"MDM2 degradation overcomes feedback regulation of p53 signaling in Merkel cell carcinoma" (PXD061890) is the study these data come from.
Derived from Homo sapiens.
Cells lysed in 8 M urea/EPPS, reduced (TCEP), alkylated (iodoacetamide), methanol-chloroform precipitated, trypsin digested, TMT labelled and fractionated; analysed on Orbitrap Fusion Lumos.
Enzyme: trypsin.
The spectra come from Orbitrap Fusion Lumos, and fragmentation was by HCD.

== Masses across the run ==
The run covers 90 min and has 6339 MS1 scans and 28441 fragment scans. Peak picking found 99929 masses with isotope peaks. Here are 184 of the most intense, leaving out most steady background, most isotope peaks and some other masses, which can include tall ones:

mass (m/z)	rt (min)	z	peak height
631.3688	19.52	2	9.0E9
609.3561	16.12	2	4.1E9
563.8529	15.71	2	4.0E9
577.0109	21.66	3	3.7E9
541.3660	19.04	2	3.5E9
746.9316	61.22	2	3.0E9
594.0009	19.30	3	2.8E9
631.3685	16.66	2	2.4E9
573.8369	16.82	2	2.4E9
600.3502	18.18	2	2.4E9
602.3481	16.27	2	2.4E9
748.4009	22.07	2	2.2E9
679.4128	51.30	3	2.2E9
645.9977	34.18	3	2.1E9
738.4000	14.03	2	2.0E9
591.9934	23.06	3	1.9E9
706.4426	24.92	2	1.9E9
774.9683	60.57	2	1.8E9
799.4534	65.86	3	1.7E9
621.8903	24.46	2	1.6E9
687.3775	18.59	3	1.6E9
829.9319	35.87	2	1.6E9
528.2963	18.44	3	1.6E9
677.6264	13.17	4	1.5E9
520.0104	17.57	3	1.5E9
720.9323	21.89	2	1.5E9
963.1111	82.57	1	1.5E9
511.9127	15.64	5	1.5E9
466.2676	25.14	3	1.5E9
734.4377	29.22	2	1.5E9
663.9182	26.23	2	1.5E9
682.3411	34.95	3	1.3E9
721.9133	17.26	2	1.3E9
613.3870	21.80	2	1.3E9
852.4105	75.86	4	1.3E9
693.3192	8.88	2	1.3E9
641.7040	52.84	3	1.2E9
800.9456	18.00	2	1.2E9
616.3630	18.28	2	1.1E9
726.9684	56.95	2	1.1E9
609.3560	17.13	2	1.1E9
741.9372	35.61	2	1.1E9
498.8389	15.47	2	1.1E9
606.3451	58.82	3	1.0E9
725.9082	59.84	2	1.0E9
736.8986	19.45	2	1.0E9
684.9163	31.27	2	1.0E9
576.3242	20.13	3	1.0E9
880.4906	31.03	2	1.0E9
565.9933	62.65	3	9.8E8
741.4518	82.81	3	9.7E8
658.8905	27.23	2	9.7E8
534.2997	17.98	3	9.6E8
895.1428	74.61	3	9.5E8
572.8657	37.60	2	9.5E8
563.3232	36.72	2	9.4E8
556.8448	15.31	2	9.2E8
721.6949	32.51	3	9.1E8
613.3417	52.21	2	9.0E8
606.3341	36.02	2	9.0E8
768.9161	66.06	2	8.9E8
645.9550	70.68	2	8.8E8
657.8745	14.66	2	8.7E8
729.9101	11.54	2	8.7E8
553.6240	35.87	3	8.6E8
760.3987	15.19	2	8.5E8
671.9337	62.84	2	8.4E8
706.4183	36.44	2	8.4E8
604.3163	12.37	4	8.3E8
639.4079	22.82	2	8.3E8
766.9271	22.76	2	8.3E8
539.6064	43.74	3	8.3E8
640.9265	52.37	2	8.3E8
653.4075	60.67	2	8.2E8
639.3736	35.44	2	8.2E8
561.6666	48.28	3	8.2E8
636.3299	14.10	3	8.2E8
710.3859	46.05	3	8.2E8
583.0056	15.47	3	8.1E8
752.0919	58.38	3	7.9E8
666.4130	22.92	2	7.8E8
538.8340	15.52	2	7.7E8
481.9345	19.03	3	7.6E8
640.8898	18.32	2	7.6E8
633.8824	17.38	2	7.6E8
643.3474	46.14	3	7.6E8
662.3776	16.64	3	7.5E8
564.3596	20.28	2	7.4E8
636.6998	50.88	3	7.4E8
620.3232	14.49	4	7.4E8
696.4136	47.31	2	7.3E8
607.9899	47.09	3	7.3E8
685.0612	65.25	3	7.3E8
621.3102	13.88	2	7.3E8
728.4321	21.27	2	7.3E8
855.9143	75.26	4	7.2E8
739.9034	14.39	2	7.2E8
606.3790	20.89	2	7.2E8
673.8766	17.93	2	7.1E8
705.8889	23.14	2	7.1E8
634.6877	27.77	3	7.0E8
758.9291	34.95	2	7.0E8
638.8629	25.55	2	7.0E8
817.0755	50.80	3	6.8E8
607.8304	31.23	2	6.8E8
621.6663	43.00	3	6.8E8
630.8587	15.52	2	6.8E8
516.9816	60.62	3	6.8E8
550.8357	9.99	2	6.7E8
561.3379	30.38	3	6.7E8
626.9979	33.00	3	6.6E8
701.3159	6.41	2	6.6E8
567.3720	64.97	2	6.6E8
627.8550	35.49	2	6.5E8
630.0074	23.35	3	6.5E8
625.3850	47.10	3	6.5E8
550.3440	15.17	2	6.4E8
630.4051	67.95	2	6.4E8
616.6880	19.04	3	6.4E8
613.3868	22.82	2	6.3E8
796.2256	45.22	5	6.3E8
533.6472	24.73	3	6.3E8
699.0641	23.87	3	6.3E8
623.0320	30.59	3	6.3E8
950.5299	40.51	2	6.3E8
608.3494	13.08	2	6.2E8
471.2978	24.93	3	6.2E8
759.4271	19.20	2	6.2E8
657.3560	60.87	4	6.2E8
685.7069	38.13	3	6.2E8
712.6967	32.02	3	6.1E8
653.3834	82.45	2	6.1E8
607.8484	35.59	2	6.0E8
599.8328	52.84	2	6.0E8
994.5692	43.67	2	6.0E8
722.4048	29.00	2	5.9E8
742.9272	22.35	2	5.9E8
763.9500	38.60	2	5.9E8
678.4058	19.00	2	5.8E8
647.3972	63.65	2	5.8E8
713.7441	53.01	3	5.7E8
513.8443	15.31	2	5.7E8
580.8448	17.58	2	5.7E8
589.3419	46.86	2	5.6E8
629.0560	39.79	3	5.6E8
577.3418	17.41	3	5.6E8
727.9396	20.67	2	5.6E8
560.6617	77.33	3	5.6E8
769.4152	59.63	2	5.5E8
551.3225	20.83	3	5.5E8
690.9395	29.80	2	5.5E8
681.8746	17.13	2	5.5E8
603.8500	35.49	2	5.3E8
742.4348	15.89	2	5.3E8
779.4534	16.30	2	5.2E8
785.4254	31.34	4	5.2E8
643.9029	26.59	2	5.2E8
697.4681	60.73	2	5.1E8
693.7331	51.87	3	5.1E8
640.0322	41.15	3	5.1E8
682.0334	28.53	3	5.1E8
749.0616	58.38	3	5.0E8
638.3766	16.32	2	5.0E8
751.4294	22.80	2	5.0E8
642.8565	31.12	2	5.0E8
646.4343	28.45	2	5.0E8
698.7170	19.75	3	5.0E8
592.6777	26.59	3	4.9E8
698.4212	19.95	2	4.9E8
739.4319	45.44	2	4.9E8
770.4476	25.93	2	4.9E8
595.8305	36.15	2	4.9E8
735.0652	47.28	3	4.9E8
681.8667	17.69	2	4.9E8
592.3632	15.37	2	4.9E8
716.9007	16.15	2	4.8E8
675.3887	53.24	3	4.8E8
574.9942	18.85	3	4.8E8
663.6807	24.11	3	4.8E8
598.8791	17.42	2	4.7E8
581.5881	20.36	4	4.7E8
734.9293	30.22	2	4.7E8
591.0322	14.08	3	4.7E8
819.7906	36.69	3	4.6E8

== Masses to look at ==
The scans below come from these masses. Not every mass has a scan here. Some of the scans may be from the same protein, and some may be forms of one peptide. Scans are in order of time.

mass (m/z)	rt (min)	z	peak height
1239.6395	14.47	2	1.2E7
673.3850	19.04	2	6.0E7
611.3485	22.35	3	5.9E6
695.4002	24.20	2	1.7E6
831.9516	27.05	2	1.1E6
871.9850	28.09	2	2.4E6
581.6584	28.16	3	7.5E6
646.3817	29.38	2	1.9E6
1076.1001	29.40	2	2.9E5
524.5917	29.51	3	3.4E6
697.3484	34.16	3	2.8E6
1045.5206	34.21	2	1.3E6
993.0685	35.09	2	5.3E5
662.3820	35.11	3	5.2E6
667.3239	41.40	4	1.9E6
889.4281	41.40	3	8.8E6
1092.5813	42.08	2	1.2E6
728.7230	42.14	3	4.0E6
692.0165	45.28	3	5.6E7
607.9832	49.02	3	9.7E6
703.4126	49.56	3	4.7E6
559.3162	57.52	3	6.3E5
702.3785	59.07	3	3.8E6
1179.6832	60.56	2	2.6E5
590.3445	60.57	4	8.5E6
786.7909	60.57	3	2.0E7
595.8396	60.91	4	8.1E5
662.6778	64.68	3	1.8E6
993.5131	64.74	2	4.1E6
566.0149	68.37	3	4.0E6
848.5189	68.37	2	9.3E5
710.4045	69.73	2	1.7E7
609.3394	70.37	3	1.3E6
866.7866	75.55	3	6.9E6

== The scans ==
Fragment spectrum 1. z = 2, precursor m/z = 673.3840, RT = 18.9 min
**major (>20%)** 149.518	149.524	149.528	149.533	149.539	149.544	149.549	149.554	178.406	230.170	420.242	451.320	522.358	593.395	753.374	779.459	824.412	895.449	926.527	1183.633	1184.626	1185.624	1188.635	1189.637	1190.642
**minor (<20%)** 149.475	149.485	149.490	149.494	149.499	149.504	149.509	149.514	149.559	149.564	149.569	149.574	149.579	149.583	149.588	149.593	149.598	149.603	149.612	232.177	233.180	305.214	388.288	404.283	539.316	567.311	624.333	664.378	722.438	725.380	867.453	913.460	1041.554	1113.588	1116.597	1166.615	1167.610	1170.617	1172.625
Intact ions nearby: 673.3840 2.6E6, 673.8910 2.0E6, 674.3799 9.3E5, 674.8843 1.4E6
Match: (+304.21)-DFGEAAK(+304.21) [99%]
Protein: Serine/threonine-protein phosphatase 1 regulatory subunit 10 (PPP1R10, Q96QC0) (or a close relative)
Fragment annotation: cleaved tag 305.21, b1 420.24, y1 451.32, y2 522.36, a2 539.32, b2 567.31, y3 593.40, b3 624.33, precursor-H2O++ 664.38, y4 722.44, a4 725.38, b4 753.37, y5 779.46, b5 824.41, a6 867.45, b6 895.45, y6 926.53

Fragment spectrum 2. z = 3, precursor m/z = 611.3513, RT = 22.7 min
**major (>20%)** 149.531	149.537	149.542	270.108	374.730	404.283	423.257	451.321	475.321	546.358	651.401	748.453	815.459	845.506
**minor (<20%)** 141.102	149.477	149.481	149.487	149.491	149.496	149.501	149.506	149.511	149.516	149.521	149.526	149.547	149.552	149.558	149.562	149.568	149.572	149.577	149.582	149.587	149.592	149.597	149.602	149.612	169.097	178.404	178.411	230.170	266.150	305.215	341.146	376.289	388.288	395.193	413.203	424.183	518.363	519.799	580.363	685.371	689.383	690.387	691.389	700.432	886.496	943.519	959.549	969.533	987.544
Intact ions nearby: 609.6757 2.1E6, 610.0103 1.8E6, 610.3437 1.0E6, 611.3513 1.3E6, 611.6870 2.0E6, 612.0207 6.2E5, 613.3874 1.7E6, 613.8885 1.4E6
Match: (+304.21)-VAAPGDATPPAEK(+304.21) [99%]
Protein: Serine/threonine-protein phosphatase 1 regulatory subunit 10 (PPP1R10, Q96QC0)
Fragment annotation: int AP-CO 141.10, int AP 169.10, int PPA 266.15, int PGD 270.11, cleaved tag 305.22, int APGD 341.15, y4++ 374.73, a1 376.29, int PPAE 395.19, b1 404.28, y5++ 423.26, y1 451.32, b2 475.32, a3 518.36, b3 546.36, y2 580.36, y3 651.40, b5 700.43, y4 748.45, b6 815.46, y5 845.51, b7 886.50, a8 959.55, b8-H2O 969.53, b8 987.54

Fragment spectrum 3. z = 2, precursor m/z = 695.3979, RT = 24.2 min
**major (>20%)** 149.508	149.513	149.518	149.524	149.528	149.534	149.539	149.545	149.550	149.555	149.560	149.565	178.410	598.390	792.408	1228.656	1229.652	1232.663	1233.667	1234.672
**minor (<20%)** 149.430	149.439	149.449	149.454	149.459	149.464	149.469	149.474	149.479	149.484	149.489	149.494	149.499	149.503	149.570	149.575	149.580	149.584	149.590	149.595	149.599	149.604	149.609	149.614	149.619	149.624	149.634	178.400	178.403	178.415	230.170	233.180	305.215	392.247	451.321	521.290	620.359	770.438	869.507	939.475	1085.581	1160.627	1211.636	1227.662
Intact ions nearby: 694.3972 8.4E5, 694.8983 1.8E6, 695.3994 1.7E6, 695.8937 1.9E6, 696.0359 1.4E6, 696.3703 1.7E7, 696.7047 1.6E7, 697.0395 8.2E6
Match: (+304.21)-SEVGDFK(+304.21) [90%]
Protein: a variant or close relative of Nucleosome-remodeling factor subunit BPTF (BPTF, Q12830)
Fragment annotation: cleaved tag 305.22, b1 392.25, y1 451.32, b2 521.29, y2 598.39, b3 620.36, y4 770.44, b5 792.41, y5 869.51, b6 939.48

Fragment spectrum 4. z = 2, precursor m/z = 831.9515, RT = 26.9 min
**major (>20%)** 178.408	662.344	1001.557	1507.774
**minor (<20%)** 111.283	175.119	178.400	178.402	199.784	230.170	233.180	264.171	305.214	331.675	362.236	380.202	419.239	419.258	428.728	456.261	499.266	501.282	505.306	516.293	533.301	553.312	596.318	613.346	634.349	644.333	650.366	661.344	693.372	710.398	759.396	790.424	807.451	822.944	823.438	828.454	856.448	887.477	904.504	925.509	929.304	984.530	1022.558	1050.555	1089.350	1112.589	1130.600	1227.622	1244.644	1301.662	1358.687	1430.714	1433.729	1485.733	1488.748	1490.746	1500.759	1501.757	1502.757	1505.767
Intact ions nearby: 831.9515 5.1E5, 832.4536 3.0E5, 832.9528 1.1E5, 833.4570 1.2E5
Match: (+304.21)-GGNEPPPPPPPFR [99%]
Protein: Serine/threonine-protein phosphatase 1 regulatory subunit 10 (PPP1R10, Q96QC0)
Fragment annotation: y1 175.12, cleaved tag 305.21, b1 362.24, y3 419.24, b2 419.26, y4-NH3 499.27, y9++ 501.28, a3 505.31, y4 516.29, b3 533.30, y5-NH3 596.32, y5 613.35, a4 634.35, b4-H2O 644.33, b4 662.34, y6-NH3 693.37, y6 710.40, b5 759.40, y7-NH3 790.42, y7 807.45, precursor-H2O++ 822.94, precursor-NH3++ 823.44, a6 828.45, b6 856.45, y8-NH3 887.48, y8 904.50, y9-NH3 984.53, y9 1001.56, a8 1022.56, b8 1050.56, y10-H2O 1112.59, y10 1130.60, b10-NH3 1227.62, y12 1301.66

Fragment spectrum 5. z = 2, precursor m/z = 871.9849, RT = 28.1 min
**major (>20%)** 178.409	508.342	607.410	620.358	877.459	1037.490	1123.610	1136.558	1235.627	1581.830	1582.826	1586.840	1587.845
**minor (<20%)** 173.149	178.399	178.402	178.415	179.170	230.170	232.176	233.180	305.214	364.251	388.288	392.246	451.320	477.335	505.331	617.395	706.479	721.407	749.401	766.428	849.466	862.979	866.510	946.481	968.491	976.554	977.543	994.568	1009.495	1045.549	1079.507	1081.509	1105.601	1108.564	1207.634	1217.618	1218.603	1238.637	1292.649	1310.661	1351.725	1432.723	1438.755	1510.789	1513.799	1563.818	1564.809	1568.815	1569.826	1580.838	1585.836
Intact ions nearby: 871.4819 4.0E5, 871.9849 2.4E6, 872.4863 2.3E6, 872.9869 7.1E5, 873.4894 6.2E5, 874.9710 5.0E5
Match: (+304.21)-SLDEQC(+57.02)VVGK(+304.21) [99%]
Protein: Phospholipid scramblase 1 (PLSCR1, O15162)
Fragment annotation: cleaved tag 305.21, a1 364.25, b1 392.25, y1 451.32, a2 477.34, b2 505.33, y2 508.34, y3 607.41, b3 620.36, y4 706.48, a4 721.41, b4 749.40, a5 849.47, precursor-H2O++ 862.98, y5 866.51, b5 877.46, y6-NH3 977.54, y6 994.57, a6 1009.50, b6 1037.49, y7-H2O 1105.60, a7 1108.56, y7 1123.61, b7 1136.56, a8 1207.63, b8-H2O 1217.62, b8-NH3 1218.60, b8 1235.63, y8 1238.64, b9 1292.65, y9 1351.73

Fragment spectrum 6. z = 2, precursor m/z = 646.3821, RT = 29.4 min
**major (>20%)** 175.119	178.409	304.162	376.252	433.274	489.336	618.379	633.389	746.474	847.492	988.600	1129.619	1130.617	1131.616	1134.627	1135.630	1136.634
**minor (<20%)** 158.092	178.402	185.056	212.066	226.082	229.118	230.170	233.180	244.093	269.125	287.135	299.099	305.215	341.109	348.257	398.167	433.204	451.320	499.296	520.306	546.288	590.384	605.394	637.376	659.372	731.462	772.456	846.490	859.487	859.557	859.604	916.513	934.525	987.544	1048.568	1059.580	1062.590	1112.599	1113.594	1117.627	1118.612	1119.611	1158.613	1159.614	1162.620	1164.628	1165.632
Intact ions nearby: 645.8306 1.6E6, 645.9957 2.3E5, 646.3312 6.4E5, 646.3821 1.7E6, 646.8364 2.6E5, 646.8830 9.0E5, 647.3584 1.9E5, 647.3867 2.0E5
Match: (+304.21)-QSLLLEER [99%]
Protein: Ankyrin repeat domain-containing protein 26 (ANKRD26, Q9UPS8)
Fragment annotation: y1-NH3 158.09, y1 175.12, y2-NH3 287.14, y2 304.16, cleaved tag 305.22, y3 433.20, b1 433.27, b2 520.31, y4 546.29, a3 605.39, b3 633.39, precursor-H2O++ 637.38, y5 659.37, b4 746.47, y6 772.46, y7 859.49, b5 859.56, b6 988.60

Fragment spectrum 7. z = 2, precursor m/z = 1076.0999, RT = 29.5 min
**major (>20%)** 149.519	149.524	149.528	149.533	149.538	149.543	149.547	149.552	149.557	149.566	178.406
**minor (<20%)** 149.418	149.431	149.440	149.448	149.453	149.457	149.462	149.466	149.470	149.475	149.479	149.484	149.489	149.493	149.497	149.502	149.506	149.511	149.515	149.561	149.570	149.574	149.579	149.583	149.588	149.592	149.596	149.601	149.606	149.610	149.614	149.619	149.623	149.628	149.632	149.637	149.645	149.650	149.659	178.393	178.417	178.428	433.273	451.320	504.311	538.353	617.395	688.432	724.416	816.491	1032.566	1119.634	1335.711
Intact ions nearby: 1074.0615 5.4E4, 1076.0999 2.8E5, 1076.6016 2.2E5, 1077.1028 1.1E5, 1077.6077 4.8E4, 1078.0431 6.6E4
Match: (+304.21)-QALAQSEPGQLADSK(+304.21) [90%]
Protein: DNA annealing helicase and endonuclease ZRANB3 (ZRANB3, Q5FWF4)
Fragment annotation: b1 433.27, y1 451.32, b2 504.31, y2 538.35, b3 617.40, b4 688.43, y4 724.42, b5 816.49, b7 1032.57, y8 1119.63, y10 1335.71

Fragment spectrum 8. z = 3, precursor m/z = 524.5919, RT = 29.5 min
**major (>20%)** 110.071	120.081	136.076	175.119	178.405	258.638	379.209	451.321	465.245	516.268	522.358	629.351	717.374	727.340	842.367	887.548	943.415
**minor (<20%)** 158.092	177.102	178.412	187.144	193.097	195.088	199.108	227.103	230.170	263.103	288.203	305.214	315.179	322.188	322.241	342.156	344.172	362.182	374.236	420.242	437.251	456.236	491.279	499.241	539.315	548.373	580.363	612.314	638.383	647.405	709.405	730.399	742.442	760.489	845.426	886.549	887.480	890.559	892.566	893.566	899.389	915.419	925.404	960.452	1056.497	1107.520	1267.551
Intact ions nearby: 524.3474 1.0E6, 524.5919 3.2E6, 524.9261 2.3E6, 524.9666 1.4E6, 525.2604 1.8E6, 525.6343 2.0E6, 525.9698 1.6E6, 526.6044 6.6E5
Match: (+304.21)-C(+57.02)FDDTIHGFR [99%]
Protein: Oxysterol-binding protein-related protein 1 (OSBPL1A, Q9BXW6)
Fragment annotation: imm. H 110.07, imm. F 120.08, y1-NH3 158.09, y1 175.12, int HG 195.09, y4++ 258.64, int FD 263.10, cleaved tag 305.21, y5++ 315.18, y2 322.19, int HGF 342.16, y3-NH3 362.18, y3 379.21, a1 437.25, b1 465.25, y4-NH3 499.24, y4 516.27, b2 612.31, y5 629.35, b3 727.34, y6 730.40, b4 842.37, y7 845.43, a5 915.42, b5-H2O 925.40, b5 943.42, y8 960.45, b6 1056.50, y9 1107.52

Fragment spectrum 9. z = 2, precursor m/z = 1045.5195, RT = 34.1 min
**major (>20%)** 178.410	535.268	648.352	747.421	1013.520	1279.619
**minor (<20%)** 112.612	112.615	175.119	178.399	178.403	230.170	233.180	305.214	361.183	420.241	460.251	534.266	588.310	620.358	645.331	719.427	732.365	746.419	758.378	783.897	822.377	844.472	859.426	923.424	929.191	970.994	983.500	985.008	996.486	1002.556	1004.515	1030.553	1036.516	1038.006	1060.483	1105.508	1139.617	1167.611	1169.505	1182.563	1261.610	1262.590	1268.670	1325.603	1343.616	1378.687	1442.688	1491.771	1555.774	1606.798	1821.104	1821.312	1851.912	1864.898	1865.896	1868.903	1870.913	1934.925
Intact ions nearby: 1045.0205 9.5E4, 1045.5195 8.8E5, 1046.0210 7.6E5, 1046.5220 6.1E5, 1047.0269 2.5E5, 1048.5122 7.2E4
Match: (+304.21)-DDIVPWHTSM(+15.99)QVADR [99%]
Protein: Palmitoyl-protein thioesterase ABHD10, mitochondrial (ABHD10, Q9NUJ1)
Fragment annotation: y1 175.12, cleaved tag 305.21, y3 361.18, b1 420.24, y4 460.25, b2 535.27, y5 588.31, a3 620.36, b3 648.35, a4 719.43, b4 747.42, y7-CH4SO 758.38, y7 822.38, b5 844.47, y8-CH4SO 859.43, y8 923.42, y9-CH4SO 996.49, a6 1002.56, precursor-CH4SO++ 1013.52, b6 1030.55, precursor-H2O++ 1036.52, y9 1060.48, a7 1139.62, b7 1167.61, y10-CH4SO 1182.56, b8 1268.67, y11-CH4SO 1279.62, y11-H2O 1325.60, y11 1343.62, y12-CH4SO 1378.69, y12 1442.69, y13-CH4SO 1491.77, y13 1555.77, y14-CH4SO 1606.80, b14-CH4SO 1851.91

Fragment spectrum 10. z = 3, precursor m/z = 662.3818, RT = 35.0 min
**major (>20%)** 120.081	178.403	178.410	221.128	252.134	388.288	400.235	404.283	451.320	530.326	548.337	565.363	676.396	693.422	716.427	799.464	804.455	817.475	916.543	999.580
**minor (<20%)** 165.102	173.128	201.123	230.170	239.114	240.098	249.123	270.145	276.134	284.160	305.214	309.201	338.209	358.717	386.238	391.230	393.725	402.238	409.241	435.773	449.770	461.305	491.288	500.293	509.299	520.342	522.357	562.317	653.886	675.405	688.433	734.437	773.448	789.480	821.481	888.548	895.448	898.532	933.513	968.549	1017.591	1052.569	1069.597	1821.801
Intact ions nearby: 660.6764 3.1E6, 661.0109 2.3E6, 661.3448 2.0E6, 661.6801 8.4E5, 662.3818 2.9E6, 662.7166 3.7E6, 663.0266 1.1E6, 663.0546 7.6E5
Match: (+304.21)-VGSPATVTFQQNK(+304.21) [99%]
Protein: Nucleosome-remodeling factor subunit BPTF (BPTF, Q12830)
Fragment annotation: imm. F 120.08, int TV-CO 173.13, int TV 201.12, int TF-CO 221.13, int TF 249.12, int PAT-H2O 252.13, int PAT 270.15, int FQ 276.13, cleaved tag 305.21, b1 404.28, y1 451.32, b2 461.31, a3 520.34, b3-H2O 530.33, b3 548.34, y2 565.36, y3-NH3 676.40, a5 688.43, y3 693.42, b5 716.43, a6 789.48, b6-H2O 799.46, y4-NH3 804.46, b6 817.48, y4 821.48, a7 888.55, b7-H2O 898.53, b7 916.54, y5 968.55, b8-H2O 999.58, b8 1017.59, y6-NH3 1052.57, y6 1069.60

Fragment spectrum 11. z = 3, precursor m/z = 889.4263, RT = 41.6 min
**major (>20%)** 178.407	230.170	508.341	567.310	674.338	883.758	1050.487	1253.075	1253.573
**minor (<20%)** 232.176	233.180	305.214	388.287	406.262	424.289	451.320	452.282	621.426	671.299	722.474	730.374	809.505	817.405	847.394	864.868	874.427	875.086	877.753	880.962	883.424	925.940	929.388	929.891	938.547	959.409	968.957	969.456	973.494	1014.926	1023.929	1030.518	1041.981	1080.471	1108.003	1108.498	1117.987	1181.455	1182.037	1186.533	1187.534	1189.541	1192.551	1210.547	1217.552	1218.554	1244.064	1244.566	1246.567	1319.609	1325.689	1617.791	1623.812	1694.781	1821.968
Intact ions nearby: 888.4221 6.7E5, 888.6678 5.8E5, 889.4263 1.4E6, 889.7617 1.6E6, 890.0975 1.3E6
Match: (+304.21)-FDYSGVGSSDGNSEESTLGK(+304.21) and a sodium ion in place of a proton (+21.982 Da), position not fixed by the fragments [90%]
Protein: Palmitoyl-protein thioesterase ABHD10, mitochondrial (ABHD10, Q9NUJ1)
Fragment annotation: cleaved tag 305.21, a1 424.29, y1 451.32, b1 452.28, y2 508.34, b2 567.31, y3 621.43, y4 722.47, b3 730.37, y5 809.51, b4 817.41, y14++ 847.39, b5 874.43, precursor-H2O+++ 883.42, precursor-NH3+++ 883.76, y6 938.55, y17++ 968.96, y17++ 13C 969.46, b6 973.49, b7 1030.52, y18-NH3++ 1041.98, y18++ 1050.49, y19++ 1108.00, y19++ 13C 1108.50, y10 1325.69

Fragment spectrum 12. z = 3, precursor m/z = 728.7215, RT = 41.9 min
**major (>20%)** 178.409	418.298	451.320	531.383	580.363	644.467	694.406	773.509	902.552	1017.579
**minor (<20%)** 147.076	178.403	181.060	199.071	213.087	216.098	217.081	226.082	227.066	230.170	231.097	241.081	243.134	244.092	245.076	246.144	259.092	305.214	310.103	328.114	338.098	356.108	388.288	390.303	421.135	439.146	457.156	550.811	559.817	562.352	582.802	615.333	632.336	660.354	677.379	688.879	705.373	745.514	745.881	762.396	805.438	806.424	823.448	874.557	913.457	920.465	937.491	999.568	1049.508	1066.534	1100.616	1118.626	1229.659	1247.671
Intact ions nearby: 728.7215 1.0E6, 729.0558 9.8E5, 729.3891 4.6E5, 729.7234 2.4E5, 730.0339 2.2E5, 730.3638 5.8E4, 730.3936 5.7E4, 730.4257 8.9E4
Match: (+304.21)-LIIEEDTENENEK(+304.21) [99%]
Protein: Nucleosome-remodeling factor subunit BPTF (BPTF, Q12830)
Fragment annotation: int DT-H2O 199.07, int TE-H2O 213.09, int EN-CO 216.10, int DT 217.08, int EN-H2O 226.08, int ED-H2O 227.07, int TE 231.10, int EE-H2O 241.08, int IE 243.13, int EN 244.09, int ED 245.08, int EE 259.09, cleaved tag 305.21, a1 390.30, b1 418.30, y1 451.32, b2 531.38, y2-H2O 562.35, y2 580.36, b3 644.47, y3-NH3 677.38, y3 694.41, a4 745.51, b4 773.51, y4-H2O 805.44, y4-NH3 806.42, y4 823.45, a5 874.56, b5 902.55, y5-NH3 920.47, y5 937.49, b6-H2O 999.57, b6 1017.58, y6-NH3 1049.51, y6 1066.53, b7-H2O 1100.62, b7 1118.63, b8-H2O 1229.66, b8 1247.67

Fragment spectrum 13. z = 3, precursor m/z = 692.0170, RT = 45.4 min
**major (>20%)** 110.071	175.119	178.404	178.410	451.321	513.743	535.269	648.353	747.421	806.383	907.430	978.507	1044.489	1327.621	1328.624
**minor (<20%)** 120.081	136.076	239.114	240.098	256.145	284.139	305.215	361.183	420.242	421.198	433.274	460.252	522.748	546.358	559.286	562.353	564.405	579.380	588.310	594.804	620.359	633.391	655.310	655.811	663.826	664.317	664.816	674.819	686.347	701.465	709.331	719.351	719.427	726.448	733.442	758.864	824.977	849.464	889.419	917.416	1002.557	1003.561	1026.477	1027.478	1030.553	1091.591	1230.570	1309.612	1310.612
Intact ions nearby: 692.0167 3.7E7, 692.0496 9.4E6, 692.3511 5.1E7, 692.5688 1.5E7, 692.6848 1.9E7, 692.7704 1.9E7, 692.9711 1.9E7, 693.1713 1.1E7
Against scan 9, this peptide measures about 16.00 Da lighter. Shared peaks include that scan's b2, b3, b4, b6, y1, y3, y4 and y5. Moved by the same mass: that scan's y7 to 806.38, y8 to 907.43, y9 to 1044.49, y11 to 1327.62.
Match: (+304.21)-DDIVPWHTSMQVADR [99%]
Protein: Palmitoyl-protein thioesterase ABHD10, mitochondrial (ABHD10, Q9NUJ1)
Fragment annotation: imm. H 110.07, y1 175.12, int HT 239.11, int PW-CO 256.15, int PW 284.14, cleaved tag 305.22, y3 361.18, b1 420.24, int PWH 421.20, y4 460.25, y9-H2O++ 513.74, y9++ 522.75, b2 535.27, y5 588.31, a3 620.36, b3 648.35, y11-H2O++ 655.31, y11-H2O++ 13C 655.81, y11++ 664.32, y11++ 13C 664.82, precursor-NH3+++ 686.35, y6 719.35, a4 719.43, b4 747.42, y7 806.38, y8-H2O 889.42, y8 907.43, a6 1002.56, a6 13C 1003.56, y9-H2O 1026.48, b6 1030.55, y9 1044.49, y10 1230.57, y11-H2O 1309.61, y11-H2O 13C 1310.61, y11 1327.62, y11 13C 1328.62

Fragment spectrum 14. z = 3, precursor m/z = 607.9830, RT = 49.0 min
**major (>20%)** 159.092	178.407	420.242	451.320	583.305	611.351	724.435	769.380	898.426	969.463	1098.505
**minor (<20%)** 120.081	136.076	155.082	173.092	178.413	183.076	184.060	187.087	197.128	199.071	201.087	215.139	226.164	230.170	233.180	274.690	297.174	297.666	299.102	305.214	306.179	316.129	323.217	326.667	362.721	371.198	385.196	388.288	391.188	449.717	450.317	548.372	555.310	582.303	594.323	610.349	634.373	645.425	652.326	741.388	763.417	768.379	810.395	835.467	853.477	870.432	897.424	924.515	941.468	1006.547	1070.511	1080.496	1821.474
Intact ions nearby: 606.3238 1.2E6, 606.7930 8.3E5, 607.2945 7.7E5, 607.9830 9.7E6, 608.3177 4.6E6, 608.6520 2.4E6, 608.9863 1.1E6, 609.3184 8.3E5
Match: (+304.21)-DYWEAELC(+57.02)K(+304.21) [99%]
Protein: Nucleosome-remodeling factor subunit BPTF (BPTF, Q12830)
Fragment annotation: imm. Y 136.08, imm. W 159.09, int EA-CO 173.09, int EA-H2O 183.08, int EA 201.09, y1++ 226.16, y2-NH3++ 297.67, cleaved tag 305.21, y2++ 306.18, int WE 316.13, y3++ 362.72, b1 420.24, y1 451.32, a2 555.31, b2 583.31, y2-NH3 594.32, y2 611.35, y3 724.44, a3 741.39, b3 769.38, y4-H2O 835.47, y4 853.48, a4 870.43, b4 898.43, y5 924.52, a5 941.47, b5 969.46, a6 1070.51, b6-H2O 1080.50, b6 1098.51

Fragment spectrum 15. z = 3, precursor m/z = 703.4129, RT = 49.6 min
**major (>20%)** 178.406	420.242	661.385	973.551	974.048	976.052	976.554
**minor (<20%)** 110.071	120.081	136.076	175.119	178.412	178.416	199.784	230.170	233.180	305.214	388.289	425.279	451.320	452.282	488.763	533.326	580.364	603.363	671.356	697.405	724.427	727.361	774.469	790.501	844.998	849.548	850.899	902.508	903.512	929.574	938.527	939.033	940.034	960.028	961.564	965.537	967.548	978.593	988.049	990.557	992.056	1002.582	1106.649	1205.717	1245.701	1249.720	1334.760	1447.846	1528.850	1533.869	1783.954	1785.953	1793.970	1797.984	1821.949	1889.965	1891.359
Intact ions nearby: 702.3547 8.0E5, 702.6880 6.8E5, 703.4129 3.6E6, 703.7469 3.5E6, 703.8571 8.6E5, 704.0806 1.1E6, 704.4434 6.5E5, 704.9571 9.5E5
Match: (+304.21)-DLQIEVQEELK(+304.21)R [99%]
Protein: Nucleosome-remodeling factor subunit BPTF (BPTF, Q12830)
Fragment annotation: y1 175.12, cleaved tag 305.21, b1 420.24, y4++ 425.28, b2 533.33, y7++ 603.36, b3 661.39, precursor-H2O+++ 697.41, y9++ 724.43, b4 774.47, y11++ 845.00, y4 849.55, b5 903.51, y5-NH3 961.56, y5 978.59, b6 1002.58, y6 1106.65, y7 1205.72, y8 1334.76, y9 1447.85

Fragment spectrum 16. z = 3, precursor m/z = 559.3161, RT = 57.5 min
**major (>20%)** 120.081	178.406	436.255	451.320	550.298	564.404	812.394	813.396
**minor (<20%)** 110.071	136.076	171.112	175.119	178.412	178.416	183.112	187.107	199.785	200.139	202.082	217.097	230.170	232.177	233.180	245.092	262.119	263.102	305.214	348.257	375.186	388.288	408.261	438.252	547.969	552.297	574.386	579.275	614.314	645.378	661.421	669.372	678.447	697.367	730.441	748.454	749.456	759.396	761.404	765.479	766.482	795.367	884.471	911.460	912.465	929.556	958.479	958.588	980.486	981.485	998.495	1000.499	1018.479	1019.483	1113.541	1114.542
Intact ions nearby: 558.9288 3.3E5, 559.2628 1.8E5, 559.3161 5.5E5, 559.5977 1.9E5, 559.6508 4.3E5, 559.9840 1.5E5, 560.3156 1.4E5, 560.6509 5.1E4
Match: (+304.21)-MNFDVSNLK(+304.21) [99%]
Protein: Ankyrin repeat domain-containing protein 26 (ANKRD26, Q9UPS8)
Fragment annotation: imm. F 120.08, int VS 187.11, int SN 202.08, int NF 262.12, int FD 263.10, cleaved tag 305.21, a1 408.26, b1 436.26, y1 451.32, b2 550.30, y2 564.40, y3-NH3 661.42, a3 669.37, y3 678.45, b3 697.37, y4-NH3 748.45, y4 765.48, b4-NH3 795.37, b4 812.39, b5 911.46, b6-H2O 980.49, b6 998.50

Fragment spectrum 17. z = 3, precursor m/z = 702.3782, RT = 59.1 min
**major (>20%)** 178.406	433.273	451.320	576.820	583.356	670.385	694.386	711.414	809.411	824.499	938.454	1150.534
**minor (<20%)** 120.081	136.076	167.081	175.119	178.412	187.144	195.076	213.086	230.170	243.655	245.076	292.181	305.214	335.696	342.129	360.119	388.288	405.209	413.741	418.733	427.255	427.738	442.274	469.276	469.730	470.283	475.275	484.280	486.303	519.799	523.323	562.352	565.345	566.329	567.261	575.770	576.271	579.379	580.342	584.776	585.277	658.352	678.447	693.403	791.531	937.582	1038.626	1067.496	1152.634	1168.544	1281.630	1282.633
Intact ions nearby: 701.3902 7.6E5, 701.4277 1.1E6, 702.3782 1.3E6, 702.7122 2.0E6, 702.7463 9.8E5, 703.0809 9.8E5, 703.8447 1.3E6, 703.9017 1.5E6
Match: (+304.21)-QFNDEETLLQPPLTR [99%]
Protein: Syntaxin-17 (STX17, P56962)
Fragment annotation: imm. F 120.08, y1 175.12, y4++ 243.66, int DE 245.08, y5++ 292.18, cleaved tag 305.21, b1 433.27, y4-NH3 469.28, y4 486.30, y5-H2O 565.35, y5-NH3 566.33, b2 580.34, y5 583.36, y6-H2O 693.40, b3 694.39, y6 711.41, b4 809.41, y7 824.50, y8 937.58, b5 938.45, y9 1038.63, b6 1067.50, b7-H2O 1150.53, b7 1168.54, b8 1281.63, b8 13C 1282.63

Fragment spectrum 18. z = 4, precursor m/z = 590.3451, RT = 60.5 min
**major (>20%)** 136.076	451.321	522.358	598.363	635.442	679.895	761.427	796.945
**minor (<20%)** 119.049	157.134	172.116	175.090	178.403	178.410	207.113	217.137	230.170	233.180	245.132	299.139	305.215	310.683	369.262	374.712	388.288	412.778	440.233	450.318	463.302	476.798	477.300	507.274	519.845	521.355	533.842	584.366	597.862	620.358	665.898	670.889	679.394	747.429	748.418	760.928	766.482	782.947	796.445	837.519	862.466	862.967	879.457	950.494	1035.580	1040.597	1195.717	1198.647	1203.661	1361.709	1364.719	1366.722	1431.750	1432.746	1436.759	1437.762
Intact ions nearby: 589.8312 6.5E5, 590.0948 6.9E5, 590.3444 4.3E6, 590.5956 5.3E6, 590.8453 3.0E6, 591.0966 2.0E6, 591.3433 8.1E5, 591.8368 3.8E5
Match: (+304.21)-K(+304.21)SEIEYYAMLAK(+304.21) [99%]
Protein: Large ribosomal subunit protein eL30 (RPL30, P62888)
Fragment annotation: imm. Y 136.08, int ML-CO 217.14, int ML 245.13, cleaved tag 305.22, b1++ 369.26, b2++ 412.78, y1 451.32, b3++ 477.30, y2 522.36, b4++ 533.84, b5++ 598.36, y3 635.44, b6-H2O++ 670.89, b6++ 679.90, b7++ 761.43, y4 766.48, b8++ 796.95, y5 837.52, b9++ 862.47, b9++ 13C 862.97, b5 1195.72

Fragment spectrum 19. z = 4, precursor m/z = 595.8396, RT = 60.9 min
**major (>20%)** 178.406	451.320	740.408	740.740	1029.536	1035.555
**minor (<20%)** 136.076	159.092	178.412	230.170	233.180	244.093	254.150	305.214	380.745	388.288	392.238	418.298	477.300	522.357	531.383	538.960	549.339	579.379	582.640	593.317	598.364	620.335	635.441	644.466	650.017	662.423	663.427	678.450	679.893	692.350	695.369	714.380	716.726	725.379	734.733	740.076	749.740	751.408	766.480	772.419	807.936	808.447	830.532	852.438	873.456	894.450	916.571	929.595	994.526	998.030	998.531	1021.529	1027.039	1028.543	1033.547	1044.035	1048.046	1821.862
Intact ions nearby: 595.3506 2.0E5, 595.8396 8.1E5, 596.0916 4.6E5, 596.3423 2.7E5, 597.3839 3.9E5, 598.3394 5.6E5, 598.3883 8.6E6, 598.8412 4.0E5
Match: unidentified

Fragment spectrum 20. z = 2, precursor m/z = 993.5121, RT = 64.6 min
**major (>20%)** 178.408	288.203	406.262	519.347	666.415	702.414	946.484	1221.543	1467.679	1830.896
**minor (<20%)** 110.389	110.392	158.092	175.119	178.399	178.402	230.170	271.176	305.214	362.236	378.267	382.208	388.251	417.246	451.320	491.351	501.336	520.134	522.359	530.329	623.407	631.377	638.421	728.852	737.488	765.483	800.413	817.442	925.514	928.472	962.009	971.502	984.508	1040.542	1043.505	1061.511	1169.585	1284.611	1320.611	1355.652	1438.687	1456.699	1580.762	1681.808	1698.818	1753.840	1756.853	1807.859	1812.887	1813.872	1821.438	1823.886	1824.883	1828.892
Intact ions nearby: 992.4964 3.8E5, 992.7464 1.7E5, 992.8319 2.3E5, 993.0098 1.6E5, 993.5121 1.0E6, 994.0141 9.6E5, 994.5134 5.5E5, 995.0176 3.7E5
Match: (+304.21)-TIFVC(+57.02)DEDATLELR [99%]
Protein: Glucosamine-6-phosphate deaminase 2 (GNPDA2, Q8TDQ7)
Fragment annotation: y1-NH3 158.09, y1 175.12, y2-NH3 271.18, y2 288.20, cleaved tag 305.21, a1 378.27, b1 406.26, y3 417.25, a2 491.35, b2-H2O 501.34, b2 519.35, int C(+57.02)DED 520.13, y4 530.33, y5 631.38, a3 638.42, b3 666.42, y6 702.41, a4 737.49, b4 765.48, y7-NH3 800.41, y7 817.44, b5 925.51, y8-H2O 928.47, y8 946.48, precursor-H2O++ 984.51, b6 1040.54, y9-H2O 1043.51, y9 1061.51, b7 1169.59, y10 1221.54, b8 1284.61, y11 1320.61, b9 1355.65, b10-H2O 1438.69, b10 1456.70, y12 1467.68, y13 1580.76, b12 1698.82

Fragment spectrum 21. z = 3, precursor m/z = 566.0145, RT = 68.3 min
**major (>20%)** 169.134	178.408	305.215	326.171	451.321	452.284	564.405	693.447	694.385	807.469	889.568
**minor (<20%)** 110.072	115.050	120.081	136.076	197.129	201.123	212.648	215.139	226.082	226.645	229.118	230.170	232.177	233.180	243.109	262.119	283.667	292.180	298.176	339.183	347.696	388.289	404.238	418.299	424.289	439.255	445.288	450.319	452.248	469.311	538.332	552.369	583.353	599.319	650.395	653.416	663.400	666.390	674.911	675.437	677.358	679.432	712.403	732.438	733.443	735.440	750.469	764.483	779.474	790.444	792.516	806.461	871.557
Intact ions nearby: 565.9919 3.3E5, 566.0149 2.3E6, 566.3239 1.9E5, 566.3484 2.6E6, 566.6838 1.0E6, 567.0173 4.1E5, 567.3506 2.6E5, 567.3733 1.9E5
Match: (+304.21)-FNQLPVELK(+304.21) [99%]
Protein: Palmitoyl-protein thioesterase ABHD10, mitochondrial (ABHD10, Q9NUJ1)
Fragment annotation: imm. F 120.08, int PV-CO 169.13, int PV 197.13, int VE-CO 201.12, int VE 229.12, int NQ 243.11, cleaved tag 305.22, int PVE 326.17, a1 424.29, int LPVE 439.26, y5++ 445.29, y1 451.32, b1 452.28, a2 538.33, y2 564.41, a3 666.39, y3-H2O 675.44, b3-NH3 677.36, y3 693.45, b3 694.39, a4 779.47, b4-NH3 790.44, y4 792.52, b4 807.47, y5-H2O 871.56, y5 889.57

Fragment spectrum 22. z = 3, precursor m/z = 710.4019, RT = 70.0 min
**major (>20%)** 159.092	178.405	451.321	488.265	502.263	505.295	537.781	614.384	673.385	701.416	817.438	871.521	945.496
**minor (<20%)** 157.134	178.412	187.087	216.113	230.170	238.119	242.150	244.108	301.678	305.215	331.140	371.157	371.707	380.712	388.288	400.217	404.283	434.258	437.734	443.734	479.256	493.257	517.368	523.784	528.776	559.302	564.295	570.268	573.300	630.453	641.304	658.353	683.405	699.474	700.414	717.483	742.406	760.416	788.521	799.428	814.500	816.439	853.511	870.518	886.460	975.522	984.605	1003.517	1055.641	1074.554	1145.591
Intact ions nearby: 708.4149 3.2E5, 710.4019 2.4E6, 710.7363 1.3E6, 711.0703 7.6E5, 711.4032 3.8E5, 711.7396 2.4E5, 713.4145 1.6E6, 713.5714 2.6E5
Match: (+304.21)-EAPASGWAALGLSYK(+304.21) [99%]
Protein: Gamma-tubulin complex component 4 (TUBGCP4, Q9UGJ1)
Fragment annotation: imm. W 159.09, int GW-CO 216.11, int ALG 242.15, int GW 244.11, cleaved tag 305.22, int SGW 331.14, b1 434.26, y1 451.32, b2 505.30, int PASGWA 570.27, y2 614.38, b4 673.39, y3-H2O 683.41, y3 701.42, b5-H2O 742.41, b5 760.42, b6-H2O 799.43, y4 814.50, b6 817.44, y5-H2O 853.51, y5 871.52, a7 975.52, y6 984.61, b7 1003.52, y7 1055.64, b8 1074.55, b9 1145.59

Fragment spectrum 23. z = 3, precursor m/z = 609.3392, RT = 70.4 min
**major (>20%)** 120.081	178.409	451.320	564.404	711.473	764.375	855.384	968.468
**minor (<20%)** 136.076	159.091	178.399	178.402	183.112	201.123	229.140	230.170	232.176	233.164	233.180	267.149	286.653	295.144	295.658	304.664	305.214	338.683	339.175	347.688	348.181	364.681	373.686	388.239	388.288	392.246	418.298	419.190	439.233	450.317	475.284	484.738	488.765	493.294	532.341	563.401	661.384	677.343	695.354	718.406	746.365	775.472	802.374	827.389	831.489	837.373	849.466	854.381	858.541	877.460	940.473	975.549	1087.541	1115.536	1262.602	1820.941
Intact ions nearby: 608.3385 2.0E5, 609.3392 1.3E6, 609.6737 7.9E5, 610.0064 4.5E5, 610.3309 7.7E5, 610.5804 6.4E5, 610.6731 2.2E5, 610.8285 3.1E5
Match: (+304.21)-STDSC(+57.02)LFFIK(+304.21) [99%]
Protein: Oxysterol-binding protein-related protein 1 (OSBPL1A, Q9BXW6)
Fragment annotation: imm. F 120.08, int FF-CO 267.15, int FF 295.14, cleaved tag 305.21, b1 392.25, y1 451.32, b2-H2O 475.28, b2 493.29, y2 564.40, b4-H2O 677.34, b4 695.35, y3 711.47, a5 827.39, b5-H2O 837.37, b5 855.38, y4 858.54, a6 940.47, b6 968.47, a7 1087.54, b7 1115.54, b8 1262.60

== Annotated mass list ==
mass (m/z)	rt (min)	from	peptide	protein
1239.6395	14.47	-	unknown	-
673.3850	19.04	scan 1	(+304.21)-DFGEAAK(+304.21)	PPP1R10 (or a close relative)
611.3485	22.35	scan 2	(+304.21)-VAAPGDATPPAEK(+304.21)	PPP1R10
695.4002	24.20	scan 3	(+304.21)-SEVGDFK(+304.21)	a variant or close relative of BPTF
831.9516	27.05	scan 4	(+304.21)-GGNEPPPPPPPFR	PPP1R10
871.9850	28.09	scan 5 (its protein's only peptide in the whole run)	(+304.21)-SLDEQC(+57.02)VVGK(+304.21)	PLSCR1 (rests on one peptide)
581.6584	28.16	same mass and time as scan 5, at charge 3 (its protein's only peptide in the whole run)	(+304.21)-SLDEQC(+57.02)VVGK(+304.21)	PLSCR1 (rests on one peptide)
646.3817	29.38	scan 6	(+304.21)-QSLLLEER	ANKRD26
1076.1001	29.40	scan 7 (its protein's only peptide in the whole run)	(+304.21)-QALAQSEPGQLADSK(+304.21)	ZRANB3 (rests on one peptide)
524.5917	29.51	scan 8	(+304.21)-C(+57.02)FDDTIHGFR	OSBPL1A
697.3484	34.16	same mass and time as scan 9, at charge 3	(+304.21)-DDIVPWHTSM(+15.99)QVADR	ABHD10
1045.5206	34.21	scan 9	(+304.21)-DDIVPWHTSM(+15.99)QVADR	ABHD10
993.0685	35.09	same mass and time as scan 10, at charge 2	(+304.21)-VGSPATVTFQQNK(+304.21)	BPTF
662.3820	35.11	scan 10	(+304.21)-VGSPATVTFQQNK(+304.21)	BPTF
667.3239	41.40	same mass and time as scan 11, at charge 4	(+304.21)-FDYSGVGSSDGNSEESTLGK(+304.21), carrying a sodium ion in place of a proton (+21.982 Da) at an undetermined site	ABHD10
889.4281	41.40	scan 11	(+304.21)-FDYSGVGSSDGNSEESTLGK(+304.21), carrying a sodium ion in place of a proton (+21.982 Da) at an undetermined site	ABHD10
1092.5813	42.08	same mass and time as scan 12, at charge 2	(+304.21)-LIIEEDTENENEK(+304.21)	BPTF
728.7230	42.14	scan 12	(+304.21)-LIIEEDTENENEK(+304.21)	BPTF
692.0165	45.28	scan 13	(+304.21)-DDIVPWHTSMQVADR	ABHD10
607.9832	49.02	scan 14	(+304.21)-DYWEAELC(+57.02)K(+304.21)	BPTF
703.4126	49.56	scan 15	(+304.21)-DLQIEVQEELK(+304.21)R	BPTF
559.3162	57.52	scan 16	(+304.21)-MNFDVSNLK(+304.21)	ANKRD26
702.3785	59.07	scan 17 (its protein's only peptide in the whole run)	(+304.21)-QFNDEETLLQPPLTR	STX17 (rests on one peptide)
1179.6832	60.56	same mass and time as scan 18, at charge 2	(+304.21)-K(+304.21)SEIEYYAMLAK(+304.21)	RPL30
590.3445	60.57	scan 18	(+304.21)-K(+304.21)SEIEYYAMLAK(+304.21)	RPL30
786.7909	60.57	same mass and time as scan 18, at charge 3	(+304.21)-K(+304.21)SEIEYYAMLAK(+304.21)	RPL30
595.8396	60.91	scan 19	unknown	-
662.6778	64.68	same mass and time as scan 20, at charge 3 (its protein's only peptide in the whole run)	(+304.21)-TIFVC(+57.02)DEDATLELR	GNPDA2 (rests on one peptide)
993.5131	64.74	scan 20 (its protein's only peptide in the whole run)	(+304.21)-TIFVC(+57.02)DEDATLELR	GNPDA2 (rests on one peptide)
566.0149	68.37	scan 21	(+304.21)-FNQLPVELK(+304.21)	ABHD10
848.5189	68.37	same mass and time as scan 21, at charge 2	(+304.21)-FNQLPVELK(+304.21)	ABHD10
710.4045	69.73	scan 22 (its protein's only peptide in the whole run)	(+304.21)-EAPASGWAALGLSYK(+304.21)	TUBGCP4 (rests on one peptide)
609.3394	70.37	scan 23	(+304.21)-STDSC(+57.02)LFFIK(+304.21)	OSBPL1A
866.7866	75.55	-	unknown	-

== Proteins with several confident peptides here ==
- Scans 1, 2 and 4: 3 peptides of Serine/threonine-protein phosphatase 1 regulatory subunit 10 (PPP1R10, Q96QC0). These scans cover residues 249-261, 428-434 and 711-723 of its 940 residues. 1 of the peptides could also come from a close relative.
- Scans 3, 10, 12, 14 and 15: 5 peptides of Nucleosome-remodeling factor subunit BPTF (BPTF, Q12830) or of its close relatives.
- Scans 6 and 16: 2 peptides of Ankyrin repeat domain-containing protein 26 (ANKRD26, Q9UPS8). These scans cover residues 1048-1056 and 1185-1192 of its 1710 residues.
- Scans 8 and 23: 2 peptides of Oxysterol-binding protein-related protein 1 (OSBPL1A, Q9BXW6). These scans cover residues 293-312 of its 950 residues.
- Scans 9, 11, 13 and 21: 3 peptides of Palmitoyl-protein thioesterase ABHD10, mitochondrial (ABHD10, Q9NUJ1). These scans cover residues 110-129, 186-194 and 249-263 of its 306 residues.